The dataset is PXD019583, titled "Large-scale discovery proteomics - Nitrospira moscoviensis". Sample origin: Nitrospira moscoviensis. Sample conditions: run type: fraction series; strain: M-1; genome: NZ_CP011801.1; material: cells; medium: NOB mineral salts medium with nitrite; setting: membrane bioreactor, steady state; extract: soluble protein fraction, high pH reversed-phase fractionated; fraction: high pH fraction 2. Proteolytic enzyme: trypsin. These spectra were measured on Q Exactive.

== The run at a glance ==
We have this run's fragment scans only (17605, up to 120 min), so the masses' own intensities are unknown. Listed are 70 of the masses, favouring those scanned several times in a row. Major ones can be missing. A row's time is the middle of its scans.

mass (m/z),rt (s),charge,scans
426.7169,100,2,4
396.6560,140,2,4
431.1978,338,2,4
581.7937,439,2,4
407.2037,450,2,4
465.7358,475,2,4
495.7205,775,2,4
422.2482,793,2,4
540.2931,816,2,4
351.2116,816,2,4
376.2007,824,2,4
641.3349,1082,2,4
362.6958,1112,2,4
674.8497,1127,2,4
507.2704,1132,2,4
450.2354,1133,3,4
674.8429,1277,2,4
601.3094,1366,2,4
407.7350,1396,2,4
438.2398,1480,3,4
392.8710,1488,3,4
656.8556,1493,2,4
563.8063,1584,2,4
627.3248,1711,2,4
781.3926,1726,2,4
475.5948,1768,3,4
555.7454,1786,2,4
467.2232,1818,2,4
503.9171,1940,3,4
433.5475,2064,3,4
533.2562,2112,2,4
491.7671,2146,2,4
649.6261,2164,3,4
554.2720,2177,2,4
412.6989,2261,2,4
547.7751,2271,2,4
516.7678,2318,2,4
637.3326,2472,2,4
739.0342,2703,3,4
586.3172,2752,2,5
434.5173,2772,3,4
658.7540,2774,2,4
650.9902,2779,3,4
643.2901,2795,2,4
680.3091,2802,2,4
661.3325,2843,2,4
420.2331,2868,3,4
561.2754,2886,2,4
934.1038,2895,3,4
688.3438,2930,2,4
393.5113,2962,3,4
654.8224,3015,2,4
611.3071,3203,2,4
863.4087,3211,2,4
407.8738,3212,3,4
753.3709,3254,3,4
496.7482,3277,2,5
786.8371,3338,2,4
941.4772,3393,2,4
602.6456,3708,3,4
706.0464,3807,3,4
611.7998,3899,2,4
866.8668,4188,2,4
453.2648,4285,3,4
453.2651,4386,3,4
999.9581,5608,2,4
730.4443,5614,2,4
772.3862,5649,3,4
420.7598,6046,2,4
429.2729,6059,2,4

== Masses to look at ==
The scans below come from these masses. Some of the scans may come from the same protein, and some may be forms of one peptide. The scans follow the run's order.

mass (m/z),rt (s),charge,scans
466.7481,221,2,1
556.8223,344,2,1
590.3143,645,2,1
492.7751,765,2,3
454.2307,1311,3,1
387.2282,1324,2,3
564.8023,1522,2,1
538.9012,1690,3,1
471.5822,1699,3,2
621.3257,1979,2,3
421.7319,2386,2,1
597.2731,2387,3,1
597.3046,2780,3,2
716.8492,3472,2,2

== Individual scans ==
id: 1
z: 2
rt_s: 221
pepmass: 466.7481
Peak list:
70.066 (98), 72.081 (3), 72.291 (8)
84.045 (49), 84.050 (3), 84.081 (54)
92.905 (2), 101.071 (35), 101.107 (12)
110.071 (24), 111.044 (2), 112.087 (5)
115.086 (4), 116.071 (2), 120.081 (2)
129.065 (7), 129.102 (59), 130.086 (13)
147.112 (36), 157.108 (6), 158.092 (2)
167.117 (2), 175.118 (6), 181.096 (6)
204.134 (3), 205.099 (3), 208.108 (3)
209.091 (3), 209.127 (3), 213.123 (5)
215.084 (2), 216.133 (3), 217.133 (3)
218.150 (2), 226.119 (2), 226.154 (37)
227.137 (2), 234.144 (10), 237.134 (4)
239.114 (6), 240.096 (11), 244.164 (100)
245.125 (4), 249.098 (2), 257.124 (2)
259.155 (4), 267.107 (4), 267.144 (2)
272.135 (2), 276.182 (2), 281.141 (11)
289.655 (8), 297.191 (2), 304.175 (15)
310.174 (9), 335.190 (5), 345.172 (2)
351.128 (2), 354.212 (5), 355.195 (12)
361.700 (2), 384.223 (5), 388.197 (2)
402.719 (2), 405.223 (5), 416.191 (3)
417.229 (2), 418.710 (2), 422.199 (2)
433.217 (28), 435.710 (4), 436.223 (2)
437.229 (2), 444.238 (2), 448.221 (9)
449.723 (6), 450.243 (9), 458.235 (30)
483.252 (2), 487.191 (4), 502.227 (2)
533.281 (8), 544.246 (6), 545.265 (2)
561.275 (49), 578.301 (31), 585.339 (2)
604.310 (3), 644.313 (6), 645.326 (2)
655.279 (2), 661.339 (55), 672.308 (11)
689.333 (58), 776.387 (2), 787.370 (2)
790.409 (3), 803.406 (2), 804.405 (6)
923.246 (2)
Labelled peaks: 147.11 y_1 +K; 244.16 y_2 +P; 776.39 y_6; 304.18 b_2 +RF; 433.22 b_3 +E; 561.28 b_4 +Q; 281.14 b_4^2; 689.33 b_5 +Q; 345.17 b_5^2; 129.10 y_1-H2O; 130.09 y_1-NH3; 226.15 y_2-H2O; 227.14 y_2-NH3; 354.21 y_3-H2O; 355.20 y_3-NH3; 483.25 y_4-NH3; 416.19 b_3-NH3; 544.25 b_4-NH3; 272.14 b_4-H2O^2; 672.31 b_5-NH3; 276.18 a_2; 405.22 a_3; 533.28 a_4; 661.34 a_5; 458.24 parent-NH3^2; 226.12 int. QP; 257.12 int. QQ; 70.07 imm(P); 84.05 imm(E-H2O); 84.08 imm(K-NH3); 101.07 imm(Q); 101.11 imm(K); 112.09 imm(R-NH3); 120.08 imm(F)
Sequence: RFEQQPK
Conf.: confident

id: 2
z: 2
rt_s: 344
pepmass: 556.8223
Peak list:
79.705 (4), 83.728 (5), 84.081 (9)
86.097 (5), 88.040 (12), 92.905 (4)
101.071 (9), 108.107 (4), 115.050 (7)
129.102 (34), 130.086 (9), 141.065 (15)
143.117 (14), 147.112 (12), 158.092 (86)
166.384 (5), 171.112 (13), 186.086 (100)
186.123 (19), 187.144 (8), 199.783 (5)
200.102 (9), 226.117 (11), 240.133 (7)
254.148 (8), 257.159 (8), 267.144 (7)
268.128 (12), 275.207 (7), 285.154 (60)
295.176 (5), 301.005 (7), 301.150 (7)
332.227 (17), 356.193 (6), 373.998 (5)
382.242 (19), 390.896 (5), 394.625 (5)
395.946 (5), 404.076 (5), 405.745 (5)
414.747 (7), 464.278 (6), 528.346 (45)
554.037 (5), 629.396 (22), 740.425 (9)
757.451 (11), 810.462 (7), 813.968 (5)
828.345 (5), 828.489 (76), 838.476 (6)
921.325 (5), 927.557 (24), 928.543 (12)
Labelled peaks: 147.11 y_1 +K; 275.21 y_2 +K; 332.23 y_3 +G; 528.35 y_5 +PV; 629.40 y_6 +T; 757.45 y_7 +Q; 828.49 y_8 +A; 414.75 y_8^2; 927.56 y_9 +V; 464.28 y_9^2; 186.09 b_2 +NA; 285.15 b_3 +V; 356.19 b_4 +A; 129.10 y_1-H2O; 130.09 y_1-NH3; 740.43 y_7-NH3; 405.75 y_8-H2O^2; 267.14 b_3-H2O; 268.13 b_3-NH3; 158.09 a_2; 257.16 a_3; 143.12 int. AV-CO; 171.11 int. AV; 186.12 int. GK; 200.10 int. AQ; 254.15 int. PVG; 301.15 int. AQT; 382.24 int. PVGK; 84.08 imm(K-NH3); 101.07 imm(Q)
Sequence: NAVAQTPVGKK
Conf.: confident

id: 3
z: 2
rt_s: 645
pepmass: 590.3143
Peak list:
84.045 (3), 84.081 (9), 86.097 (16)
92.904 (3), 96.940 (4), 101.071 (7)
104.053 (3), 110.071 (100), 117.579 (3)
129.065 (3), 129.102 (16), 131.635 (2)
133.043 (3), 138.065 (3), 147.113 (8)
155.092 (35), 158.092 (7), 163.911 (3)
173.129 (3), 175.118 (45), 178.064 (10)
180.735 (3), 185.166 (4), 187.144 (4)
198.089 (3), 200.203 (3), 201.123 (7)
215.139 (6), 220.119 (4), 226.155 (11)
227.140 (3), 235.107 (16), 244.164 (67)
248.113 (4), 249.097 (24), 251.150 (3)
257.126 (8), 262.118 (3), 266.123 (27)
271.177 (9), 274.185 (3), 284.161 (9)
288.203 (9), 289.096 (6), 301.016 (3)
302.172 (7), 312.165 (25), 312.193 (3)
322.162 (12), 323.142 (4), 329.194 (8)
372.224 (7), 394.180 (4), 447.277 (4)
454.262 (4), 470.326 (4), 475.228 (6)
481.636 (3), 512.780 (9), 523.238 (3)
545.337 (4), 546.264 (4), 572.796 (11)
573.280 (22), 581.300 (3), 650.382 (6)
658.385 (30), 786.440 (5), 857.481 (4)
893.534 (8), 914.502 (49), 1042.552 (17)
Labelled peaks: 175.12 y_1 +R; 274.19 y_2 +V; 658.39 y_6; 786.44 y_7 +Q; 857.48 y_8 +A; 914.50 y_9 +G; 1042.55 y_10 +Q; 266.12 b_2 +HQ; 323.14 b_3 +G; 394.18 b_4 +A; 158.09 y_1-NH3; 512.78 y_10-H2O^2; 248.11 b_2-H2O; 249.10 b_2-NH3; 581.30 parent-H2O^2; 129.07 int. GA; 173.13 int. VT-CO; 201.12 int. VT; 284.16 int. PSV; 84.05 imm(Q-NH3); 101.07 imm(Q); 110.07 imm(H)
Sequence: HQGAQPSVTVR
Conf.: confident

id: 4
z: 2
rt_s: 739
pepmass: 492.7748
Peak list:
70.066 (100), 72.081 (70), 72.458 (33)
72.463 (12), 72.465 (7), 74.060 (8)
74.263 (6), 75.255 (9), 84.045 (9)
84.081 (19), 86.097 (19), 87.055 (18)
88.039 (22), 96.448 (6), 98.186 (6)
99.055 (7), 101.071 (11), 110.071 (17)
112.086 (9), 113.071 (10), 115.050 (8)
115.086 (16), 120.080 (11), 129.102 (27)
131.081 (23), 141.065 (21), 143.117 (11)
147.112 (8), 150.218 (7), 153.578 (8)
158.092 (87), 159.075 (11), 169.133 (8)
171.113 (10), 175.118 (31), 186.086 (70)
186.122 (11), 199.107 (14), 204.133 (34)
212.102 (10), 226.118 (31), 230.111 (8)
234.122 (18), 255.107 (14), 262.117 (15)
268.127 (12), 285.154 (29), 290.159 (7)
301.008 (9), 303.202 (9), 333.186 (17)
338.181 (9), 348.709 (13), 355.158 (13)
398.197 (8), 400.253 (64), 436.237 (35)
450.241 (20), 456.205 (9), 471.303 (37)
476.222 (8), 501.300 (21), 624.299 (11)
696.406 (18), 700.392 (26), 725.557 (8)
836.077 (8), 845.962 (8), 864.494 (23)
Compared with scan 2, the neutral mass is about 128.10 Da lighter. The peaks in common include that scan's b_2, b_3 and y_1. Moved by the same mass: scan 2's y_3 to 204.13 (y_2 here), y_5 to 400.25 (y_4 here), y_6 to 501.30 (y_5 here), y_8 to 700.39 (y_7 here).
Labelled peaks: 147.11 y_1 +K; 204.13 y_2 +G; 303.20 y_3 +V; 400.25 y_4 +P; 501.30 y_5 +T; 700.39 y_7 +AQ; 186.09 b_2 +NA; 285.15 b_3 +V; 129.10 y_1-H2O; 186.12 y_2-H2O; 268.13 b_3-NH3; 338.18 b_4-H2O; 87.06 a_1; 158.09 a_2; 143.12 int. AV-CO; 171.11 int. AV; 199.11 int. TP; 212.10 int. QT-H2O; 230.11 int. QT; 70.07 imm(P); 72.08 imm(V); 74.06 imm(T); 84.05 imm(Q-NH3); 84.08 imm(K-NH3); 101.07 imm(Q)
Sequence: NAVAQTPVGK
Conf.: confident

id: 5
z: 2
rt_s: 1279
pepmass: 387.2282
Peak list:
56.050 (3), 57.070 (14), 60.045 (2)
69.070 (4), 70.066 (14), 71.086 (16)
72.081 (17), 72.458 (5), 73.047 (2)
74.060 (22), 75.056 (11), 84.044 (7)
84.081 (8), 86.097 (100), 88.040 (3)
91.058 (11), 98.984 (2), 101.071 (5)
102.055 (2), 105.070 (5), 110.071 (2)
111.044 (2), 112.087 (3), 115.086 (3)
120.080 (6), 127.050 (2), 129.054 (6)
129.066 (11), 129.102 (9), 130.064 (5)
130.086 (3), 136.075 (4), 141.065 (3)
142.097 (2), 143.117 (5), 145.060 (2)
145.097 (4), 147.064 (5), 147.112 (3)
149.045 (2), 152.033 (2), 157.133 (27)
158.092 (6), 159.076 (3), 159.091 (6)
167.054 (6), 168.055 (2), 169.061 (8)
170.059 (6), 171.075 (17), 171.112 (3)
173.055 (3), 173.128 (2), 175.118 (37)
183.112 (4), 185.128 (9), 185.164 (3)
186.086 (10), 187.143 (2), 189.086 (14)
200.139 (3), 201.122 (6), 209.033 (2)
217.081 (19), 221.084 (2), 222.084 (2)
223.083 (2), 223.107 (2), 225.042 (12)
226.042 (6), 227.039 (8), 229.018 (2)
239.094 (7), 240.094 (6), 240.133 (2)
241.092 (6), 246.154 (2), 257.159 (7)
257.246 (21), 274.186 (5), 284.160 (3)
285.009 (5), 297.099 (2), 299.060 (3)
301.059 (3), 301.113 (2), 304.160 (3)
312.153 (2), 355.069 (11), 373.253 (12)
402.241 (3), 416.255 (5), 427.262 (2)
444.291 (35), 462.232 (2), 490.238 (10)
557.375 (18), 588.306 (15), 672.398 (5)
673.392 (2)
Labelled peaks: 175.12 y_1 +R; 274.19 y_2 +V; 373.25 y_3 +V; 444.29 y_4 +A; 557.38 y_5 +I; 672.40 y_6 +D; 217.08 b_2 +TD; 158.09 y_1-NH3; 257.16 y_2-NH3; 427.26 y_4-NH3; 312.15 b_3-H2O; 74.06 a_1; 189.09 a_2; 72.08 imm(V); 86.10 imm(L/I); 88.04 imm(D); 112.09 imm(R-NH3)
Sequence: TDIAVVR
Conf.: confident

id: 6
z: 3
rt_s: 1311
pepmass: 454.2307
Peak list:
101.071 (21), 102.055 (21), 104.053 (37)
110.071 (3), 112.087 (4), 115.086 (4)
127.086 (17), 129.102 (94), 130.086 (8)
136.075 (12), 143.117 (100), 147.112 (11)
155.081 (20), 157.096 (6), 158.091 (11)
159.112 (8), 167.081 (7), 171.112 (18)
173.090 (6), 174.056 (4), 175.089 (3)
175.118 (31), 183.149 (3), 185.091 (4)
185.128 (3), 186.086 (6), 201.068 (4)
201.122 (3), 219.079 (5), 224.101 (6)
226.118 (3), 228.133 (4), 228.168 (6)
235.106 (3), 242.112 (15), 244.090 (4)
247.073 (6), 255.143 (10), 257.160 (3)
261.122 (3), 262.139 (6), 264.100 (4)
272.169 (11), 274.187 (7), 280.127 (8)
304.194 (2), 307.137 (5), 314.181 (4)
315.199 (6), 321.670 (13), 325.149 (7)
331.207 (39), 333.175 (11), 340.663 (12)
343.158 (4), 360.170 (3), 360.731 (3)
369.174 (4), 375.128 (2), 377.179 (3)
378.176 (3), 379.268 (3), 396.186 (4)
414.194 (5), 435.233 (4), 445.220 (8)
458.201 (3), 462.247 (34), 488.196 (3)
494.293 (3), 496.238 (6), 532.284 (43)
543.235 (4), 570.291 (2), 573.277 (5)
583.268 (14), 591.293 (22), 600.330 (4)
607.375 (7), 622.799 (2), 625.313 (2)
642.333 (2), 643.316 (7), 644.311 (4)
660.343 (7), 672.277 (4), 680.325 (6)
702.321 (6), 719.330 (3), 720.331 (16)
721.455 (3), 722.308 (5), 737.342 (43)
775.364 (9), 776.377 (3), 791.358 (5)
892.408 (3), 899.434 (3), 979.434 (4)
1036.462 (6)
Labelled peaks: 175.12 y_1 +R; 274.19 y_2 +V; 331.21 y_3 +G; 462.25 y_4 +M; 591.29 y_5 +E; 720.33 y_6 +E; 791.36 y_7 +A; 396.19 y_7^2; 892.41 y_8 +T; 979.43 y_9 +S; 1036.46 y_10 +G; 228.17 b_2 +VK; 899.43 b_9; 158.09 y_1-NH3; 257.16 y_2-NH3; 314.18 y_3-NH3; 445.22 y_4-NH3; 573.28 y_5-H2O; 702.32 y_6-H2O; 622.80 y_12-NH3^2; 224.10 int. PGS-H2O; 242.11 int. PGS; 343.16 int. PGST; 414.19 int. PGSTA; 543.24 int. PGSTAE; 102.06 imm(E); 104.05 imm(M); 112.09 imm(R-NH3)
Sequence: VKPGSTAEEMGVR
Conf.: confident
Looks chimeric with: GIGPSYADK, 2+, precursor 454.23. Ions: 147.11 y_1; 171.11 b_2; 228.13 b_3; 262.14 y_2; 333.18 y_3; 496.24 y_4; 583.27 y_5; 737.34 y_7

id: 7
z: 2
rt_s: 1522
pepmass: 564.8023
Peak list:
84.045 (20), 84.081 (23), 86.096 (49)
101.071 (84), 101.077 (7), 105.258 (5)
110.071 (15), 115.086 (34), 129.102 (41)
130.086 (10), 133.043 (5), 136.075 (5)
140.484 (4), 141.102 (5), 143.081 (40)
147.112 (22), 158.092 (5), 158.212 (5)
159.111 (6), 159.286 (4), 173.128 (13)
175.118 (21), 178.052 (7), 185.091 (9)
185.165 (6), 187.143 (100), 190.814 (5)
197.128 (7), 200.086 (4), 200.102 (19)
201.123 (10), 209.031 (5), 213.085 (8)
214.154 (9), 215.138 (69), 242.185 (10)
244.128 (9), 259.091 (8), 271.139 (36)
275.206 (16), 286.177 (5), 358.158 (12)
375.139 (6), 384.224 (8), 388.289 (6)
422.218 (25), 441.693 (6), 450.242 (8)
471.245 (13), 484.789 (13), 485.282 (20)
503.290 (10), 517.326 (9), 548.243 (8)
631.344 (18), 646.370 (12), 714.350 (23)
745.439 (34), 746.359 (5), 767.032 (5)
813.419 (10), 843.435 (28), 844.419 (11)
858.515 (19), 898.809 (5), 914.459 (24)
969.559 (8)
Labelled peaks: 175.12 y_1 +R; 503.29 y_5; 631.34 y_6 +Q; 843.44 y_8 +PD; 422.22 y_8^2; 914.46 y_9 +A; 215.14 b_2 +TL; 286.18 b_3 +A; 158.09 y_1-NH3; 485.28 y_5-H2O; 197.13 b_2-H2O; 187.14 a_2; 84.05 imm(Q-NH3); 86.10 imm(L/I); 101.07 imm(Q)
Sequence: TLAPDQGGTIR
Conf.: confident
Looks chimeric with: AAQIVEELKK, 2+, precursor 564.83. Ions: 143.08 b_2; 147.11 y_1; 271.14 b_3; 275.21 y_2; 384.22 b_4; 388.29 y_3; 646.37 y_5; 745.44 y_6

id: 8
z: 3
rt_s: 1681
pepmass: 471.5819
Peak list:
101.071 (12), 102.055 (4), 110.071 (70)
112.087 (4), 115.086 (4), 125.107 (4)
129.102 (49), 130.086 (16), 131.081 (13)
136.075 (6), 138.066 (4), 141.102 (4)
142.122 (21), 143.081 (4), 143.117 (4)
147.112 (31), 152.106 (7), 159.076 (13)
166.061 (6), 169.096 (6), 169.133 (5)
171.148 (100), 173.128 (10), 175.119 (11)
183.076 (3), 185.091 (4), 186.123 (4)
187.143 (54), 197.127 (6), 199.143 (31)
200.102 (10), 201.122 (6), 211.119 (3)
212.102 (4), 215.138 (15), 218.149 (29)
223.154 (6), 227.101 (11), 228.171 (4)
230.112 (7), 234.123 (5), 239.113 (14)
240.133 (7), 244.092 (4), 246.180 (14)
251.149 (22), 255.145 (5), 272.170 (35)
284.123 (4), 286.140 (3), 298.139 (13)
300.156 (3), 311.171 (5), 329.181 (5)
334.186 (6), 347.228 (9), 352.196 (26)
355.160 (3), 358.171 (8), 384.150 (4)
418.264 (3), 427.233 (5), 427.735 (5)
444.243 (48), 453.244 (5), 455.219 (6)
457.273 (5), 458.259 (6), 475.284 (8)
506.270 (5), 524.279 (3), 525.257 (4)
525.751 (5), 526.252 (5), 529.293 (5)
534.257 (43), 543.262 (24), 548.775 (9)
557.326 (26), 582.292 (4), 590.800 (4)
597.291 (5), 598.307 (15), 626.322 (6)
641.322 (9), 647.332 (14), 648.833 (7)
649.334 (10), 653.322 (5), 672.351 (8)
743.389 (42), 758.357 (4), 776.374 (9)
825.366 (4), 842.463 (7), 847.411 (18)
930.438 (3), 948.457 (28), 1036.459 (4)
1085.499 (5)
Labelled peaks: 147.11 y_1 +K; 246.18 y_2 +V; 347.23 y_3 +T; 475.28 y_4 +Q; 647.33 y_6 +GD; 776.37 y_7 +E; 847.41 y_8 +A; 948.46 y_9 +T; 543.26 y_10^2 +H; 215.14 b_2 +IT; 129.10 y_1-H2O; 130.09 y_1-NH3; 228.17 y_2-H2O; 457.27 y_4-H2O; 458.26 y_4-NH3; 758.36 y_7-H2O; 534.26 y_10-H2O^2; 590.80 y_11-H2O^2; 641.32 y_12-H2O^2; 197.13 b_2-H2O; 187.14 a_2; 311.17 int. QTV-H2O; 329.18 int. QTV; 334.19 int. TLH-H2O; 352.20 int. TLH; 453.24 int. TLHT; 101.07 imm(Q); 102.06 imm(E); 110.07 imm(H)
Sequence: ITLHTAEGDQTVK
Conf.: confident
Looks chimeric with: SAAQPAAAAQETVKA, 3+, precursor 471.91. Ions: 159.08 b_2; 218.15 y_2; 230.11 b_3; 358.17 b_4; 418.26 y_4; 455.22 b_5

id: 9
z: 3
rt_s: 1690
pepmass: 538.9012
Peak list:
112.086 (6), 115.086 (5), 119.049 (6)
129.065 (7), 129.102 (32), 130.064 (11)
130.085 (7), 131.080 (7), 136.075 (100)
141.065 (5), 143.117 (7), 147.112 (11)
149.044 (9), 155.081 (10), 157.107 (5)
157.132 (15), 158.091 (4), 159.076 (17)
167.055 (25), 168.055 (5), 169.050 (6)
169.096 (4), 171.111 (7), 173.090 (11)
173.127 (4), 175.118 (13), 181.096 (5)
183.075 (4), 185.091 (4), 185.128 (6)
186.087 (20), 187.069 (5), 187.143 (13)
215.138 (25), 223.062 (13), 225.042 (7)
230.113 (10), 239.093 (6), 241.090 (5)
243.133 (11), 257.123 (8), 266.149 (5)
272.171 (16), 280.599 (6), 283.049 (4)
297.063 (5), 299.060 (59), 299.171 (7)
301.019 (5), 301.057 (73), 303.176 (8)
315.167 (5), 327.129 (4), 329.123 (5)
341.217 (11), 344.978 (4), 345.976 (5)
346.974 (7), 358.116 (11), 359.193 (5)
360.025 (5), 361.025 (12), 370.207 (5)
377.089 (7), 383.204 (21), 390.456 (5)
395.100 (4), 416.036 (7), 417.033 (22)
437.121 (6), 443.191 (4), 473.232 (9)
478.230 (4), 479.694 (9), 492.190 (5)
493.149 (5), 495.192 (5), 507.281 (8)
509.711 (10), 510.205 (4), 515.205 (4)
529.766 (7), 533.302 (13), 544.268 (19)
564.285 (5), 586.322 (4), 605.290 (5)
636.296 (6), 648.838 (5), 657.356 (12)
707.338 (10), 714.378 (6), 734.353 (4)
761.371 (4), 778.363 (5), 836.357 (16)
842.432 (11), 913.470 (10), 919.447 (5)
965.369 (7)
Labelled peaks: none
Sequence: no peptide assigned

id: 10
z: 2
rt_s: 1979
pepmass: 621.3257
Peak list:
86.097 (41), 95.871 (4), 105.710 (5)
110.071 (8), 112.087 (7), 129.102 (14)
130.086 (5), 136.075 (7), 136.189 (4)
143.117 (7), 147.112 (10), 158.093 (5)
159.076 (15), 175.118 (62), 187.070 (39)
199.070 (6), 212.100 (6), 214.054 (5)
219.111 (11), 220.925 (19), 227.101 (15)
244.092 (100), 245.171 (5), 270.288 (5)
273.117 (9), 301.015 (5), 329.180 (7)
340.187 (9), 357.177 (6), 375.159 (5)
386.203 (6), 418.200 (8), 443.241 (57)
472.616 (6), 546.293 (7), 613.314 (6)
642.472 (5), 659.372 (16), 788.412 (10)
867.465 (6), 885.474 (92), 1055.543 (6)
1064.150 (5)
Labelled peaks: 175.12 y_1 +R; 418.20 y_3 +QD; 546.29 y_4 +K; 659.37 y_5 +L; 788.41 y_6 +E; 885.47 y_7 +P; 443.24 y_7^2; 187.07 b_2 +DA; 244.09 b_3 +G; 357.18 b_4 +L; 158.09 y_1-NH3; 273.12 y_2-NH3; 386.20 y_6-NH3^2; 867.47 y_7-H2O; 159.08 a_2; 329.18 a_4; 227.10 int. PE; 340.19 int. LPE; 86.10 imm(L/I); 112.09 imm(R-NH3)
Sequence: DAGLPELKQDR
Conf.: confident

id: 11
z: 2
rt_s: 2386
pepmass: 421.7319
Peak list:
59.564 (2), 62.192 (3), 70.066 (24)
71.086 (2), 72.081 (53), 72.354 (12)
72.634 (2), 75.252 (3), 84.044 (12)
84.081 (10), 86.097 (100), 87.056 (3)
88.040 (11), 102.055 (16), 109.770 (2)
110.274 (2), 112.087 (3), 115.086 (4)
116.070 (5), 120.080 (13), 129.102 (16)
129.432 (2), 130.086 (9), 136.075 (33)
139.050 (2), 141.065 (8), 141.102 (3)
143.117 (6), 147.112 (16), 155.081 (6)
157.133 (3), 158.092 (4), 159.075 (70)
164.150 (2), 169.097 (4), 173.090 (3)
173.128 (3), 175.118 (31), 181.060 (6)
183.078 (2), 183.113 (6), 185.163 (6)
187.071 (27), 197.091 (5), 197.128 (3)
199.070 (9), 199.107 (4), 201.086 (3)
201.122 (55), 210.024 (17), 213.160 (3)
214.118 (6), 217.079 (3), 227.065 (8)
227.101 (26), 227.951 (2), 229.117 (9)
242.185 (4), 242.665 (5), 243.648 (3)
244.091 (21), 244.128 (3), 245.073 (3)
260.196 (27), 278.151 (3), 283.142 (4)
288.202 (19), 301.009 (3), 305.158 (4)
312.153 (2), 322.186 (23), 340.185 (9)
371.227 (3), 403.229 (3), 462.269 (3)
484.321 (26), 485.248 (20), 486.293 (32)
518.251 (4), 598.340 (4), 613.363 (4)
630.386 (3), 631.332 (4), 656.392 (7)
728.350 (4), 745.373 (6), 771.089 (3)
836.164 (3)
Relative to scan 10, this peptide measures about 399.19 Da lighter. Recurring here: scan 10's b_2 and b_3. Moved by the same mass, divided by the ion's charge: scan 10's y_7 to 486.29 (y_4 here), y_7^2 to 243.65 (y_4^2 here).
Labelled peaks: 147.11 y_1 +K; 260.20 y_2 +L; 486.29 y_4 +PE; 243.65 y_4^2; 656.39 y_6 +GL; 187.07 b_2 +DA; 244.09 b_3 +G; 129.10 y_1-H2O; 130.09 y_1-NH3; 242.19 y_2-H2O; 371.23 y_3-H2O; 88.04 a_1; 159.08 a_2; 340.19 int. LPE; 70.07 imm(P); 84.04 imm(E-H2O); 84.08 imm(K-NH3); 86.10 imm(L/I); 102.06 imm(E)
Sequence: DAGLPELK
Conf.: probable

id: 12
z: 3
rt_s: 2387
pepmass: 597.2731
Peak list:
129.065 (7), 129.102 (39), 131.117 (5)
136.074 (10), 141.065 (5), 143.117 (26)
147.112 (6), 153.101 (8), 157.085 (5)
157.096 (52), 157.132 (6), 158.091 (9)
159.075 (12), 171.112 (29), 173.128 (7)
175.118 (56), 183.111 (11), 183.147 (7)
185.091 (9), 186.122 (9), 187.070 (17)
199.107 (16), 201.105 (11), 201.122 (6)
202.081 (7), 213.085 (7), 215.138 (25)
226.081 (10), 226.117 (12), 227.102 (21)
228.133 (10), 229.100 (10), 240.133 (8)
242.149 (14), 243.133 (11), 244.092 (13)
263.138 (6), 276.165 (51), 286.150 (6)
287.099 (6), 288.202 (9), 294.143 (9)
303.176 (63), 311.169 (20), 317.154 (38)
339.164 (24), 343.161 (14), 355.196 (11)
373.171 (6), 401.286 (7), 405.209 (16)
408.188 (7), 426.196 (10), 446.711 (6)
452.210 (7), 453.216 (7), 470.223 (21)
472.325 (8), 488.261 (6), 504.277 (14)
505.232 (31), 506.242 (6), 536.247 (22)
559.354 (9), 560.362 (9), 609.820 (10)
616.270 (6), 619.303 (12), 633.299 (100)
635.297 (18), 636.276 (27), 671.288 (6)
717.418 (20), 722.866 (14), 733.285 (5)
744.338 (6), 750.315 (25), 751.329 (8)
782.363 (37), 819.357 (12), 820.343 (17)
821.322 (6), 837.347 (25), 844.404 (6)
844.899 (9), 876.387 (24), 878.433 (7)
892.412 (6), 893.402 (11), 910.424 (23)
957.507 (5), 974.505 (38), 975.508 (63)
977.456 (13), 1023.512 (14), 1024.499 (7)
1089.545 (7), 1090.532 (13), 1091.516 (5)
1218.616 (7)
Labelled peaks: none
Sequence: no peptide assigned

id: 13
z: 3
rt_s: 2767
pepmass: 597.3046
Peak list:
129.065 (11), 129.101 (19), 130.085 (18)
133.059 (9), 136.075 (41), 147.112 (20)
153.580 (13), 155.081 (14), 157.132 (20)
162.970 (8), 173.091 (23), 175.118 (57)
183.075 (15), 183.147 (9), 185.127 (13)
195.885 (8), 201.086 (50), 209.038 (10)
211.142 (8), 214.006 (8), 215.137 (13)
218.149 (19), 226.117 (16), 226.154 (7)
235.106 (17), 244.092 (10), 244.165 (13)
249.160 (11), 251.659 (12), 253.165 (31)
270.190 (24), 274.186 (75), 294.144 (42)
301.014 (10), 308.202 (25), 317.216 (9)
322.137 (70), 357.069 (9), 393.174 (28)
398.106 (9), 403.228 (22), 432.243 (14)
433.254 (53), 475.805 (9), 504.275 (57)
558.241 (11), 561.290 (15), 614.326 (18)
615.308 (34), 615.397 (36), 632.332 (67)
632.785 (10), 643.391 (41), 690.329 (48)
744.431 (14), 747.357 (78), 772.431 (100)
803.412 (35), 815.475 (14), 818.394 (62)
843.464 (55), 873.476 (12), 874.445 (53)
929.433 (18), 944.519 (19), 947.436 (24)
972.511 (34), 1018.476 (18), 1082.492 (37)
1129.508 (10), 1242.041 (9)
Labelled peaks: 175.12 y_1 +R; 274.19 y_2 +V; 403.23 y_3 +E; 504.28 y_4 +T; 632.33 y_5 +Q; 747.36 y_6 +D; 818.39 y_7 +A; 947.44 y_8 +E; 1018.48 y_9 +A; 270.19 b_2 +IR; 433.25 b_3 +Y; 643.39 b_5 +PI; 772.43 b_6 +E; 843.46 b_7 +A; 972.51 b_8 +E; 614.33 y_5-H2O; 615.31 y_5-NH3; 929.43 y_8-H2O; 1129.51 y_10-H2O; 253.17 b_2-NH3; 615.40 a_5; 744.43 a_6; 815.48 a_7; 944.52 a_8; 173.09 int. EA-CO; 183.08 int. EA-H2O; 183.15 int. PI-CO; 201.09 int. EA; 211.14 int. PI; 244.09 int. DQ; 136.08 imm(Y)
Sequence: IRYPIEAEADQTEVR
Conf.: confident

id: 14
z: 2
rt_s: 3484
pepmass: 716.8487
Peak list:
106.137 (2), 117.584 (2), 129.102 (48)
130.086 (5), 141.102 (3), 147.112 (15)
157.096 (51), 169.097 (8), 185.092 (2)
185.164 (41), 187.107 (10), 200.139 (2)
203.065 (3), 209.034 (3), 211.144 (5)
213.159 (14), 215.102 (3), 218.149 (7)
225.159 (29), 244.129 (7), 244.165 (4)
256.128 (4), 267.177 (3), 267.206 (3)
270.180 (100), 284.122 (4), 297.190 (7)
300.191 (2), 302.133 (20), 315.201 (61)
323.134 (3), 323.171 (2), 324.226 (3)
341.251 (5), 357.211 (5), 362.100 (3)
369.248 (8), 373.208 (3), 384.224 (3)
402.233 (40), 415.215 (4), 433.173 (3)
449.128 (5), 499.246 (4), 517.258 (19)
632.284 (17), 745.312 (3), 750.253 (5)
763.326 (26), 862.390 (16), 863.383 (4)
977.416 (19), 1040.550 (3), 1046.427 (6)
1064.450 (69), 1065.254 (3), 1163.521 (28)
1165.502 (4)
Labelled peaks: 147.11 y_1 +K; 218.15 y_2 +A; 315.20 y_3 +P; 402.23 y_4 +S; 517.26 y_5 +D; 632.28 y_6 +D; 763.33 y_7 +M; 862.39 y_8 +V; 977.42 y_9 +D; 1064.45 y_10 +S; 1163.52 y_11 +V; 157.10 b_2 +GV; 270.18 b_3 +L; 369.25 b_4 +V; 130.09 y_1-NH3; 200.14 y_2-H2O; 297.19 y_3-H2O; 384.22 y_4-H2O; 499.25 y_5-H2O; 745.31 y_7-H2O; 129.10 a_2; 341.25 a_4; 141.10 int. PA-CO; 169.10 int. PA; 185.09 int. SP; 185.16 int. VL-CO; 187.11 int. VS; 203.07 int. SD; 213.16 int. VL; 215.10 int. DV; 256.13 int. SPA; 284.12 int. VSD-H2O; 300.19 int. LVS; 302.13 int. VSD; 362.10 int. MDD; 415.22 int. LVSD; 433.17 int. SDVM; 449.13 int. MDDS
Sequence: GVLVSDVMDDSPAK
Conf.: confident

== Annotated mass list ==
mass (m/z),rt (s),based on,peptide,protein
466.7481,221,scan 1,RFEQQPK,Putative periplasmic serine endoprotease DegP-like (A0A0K2GG75)
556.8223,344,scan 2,NAVAQTPVGKK,Putative periplasmic serine endoprotease DegP-like (A0A0K2GG75)
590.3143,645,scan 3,HQGAQPSVTVR,rpsP
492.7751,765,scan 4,NAVAQTPVGK,Putative periplasmic serine endoprotease DegP-like (A0A0K2GG75)
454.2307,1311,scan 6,VKPGSTAEEMGVR,Putative periplasmic serine endoprotease DegP-like (A0A0K2GG75)
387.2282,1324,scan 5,TDIAVVR,Putative periplasmic serine endoprotease DegP-like (A0A0K2GG75)
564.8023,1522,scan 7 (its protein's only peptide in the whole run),TLAPDQGGTIR,fabF (rests on one peptide)
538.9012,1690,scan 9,not assigned,-
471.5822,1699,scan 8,ITLHTAEGDQTVK,DUF4340 domain-containing protein (A0A0K2G9H5)
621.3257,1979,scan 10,DAGLPELKQDR,rpsP
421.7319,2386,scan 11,DAGLPELK,rpsP
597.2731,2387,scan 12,not assigned,-
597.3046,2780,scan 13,IRYPIEAEADQTEVR,DUF4340 domain-containing protein (A0A0K2G9H5)
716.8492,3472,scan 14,GVLVSDVMDDSPAK,Putative periplasmic serine endoprotease DegP-like (A0A0K2GG75)

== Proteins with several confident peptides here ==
- Scans 1, 2, 4, 5, 6 and 14: 6 peptides of Putative periplasmic serine endoprotease DegP-like (NITMOv2_3472, A0A0K2GG75). These scans cover residues 120-126, 179-185, 330-343, 369-379 and 452-464 of its 513 residues.
- Scans 3, 10 and 11: 3 peptides of Small ribosomal subunit protein bS16 (rpsP, A0A0K2GGK0). These scans cover residues 45-55 and 61-71 of its 96 residues.
- Scans 8 and 13: 2 peptides of DUF4340 domain-containing protein (NITMOv2_1172, A0A0K2G9H5). These scans cover residues 213-227 and 262-274 of its 457 residues.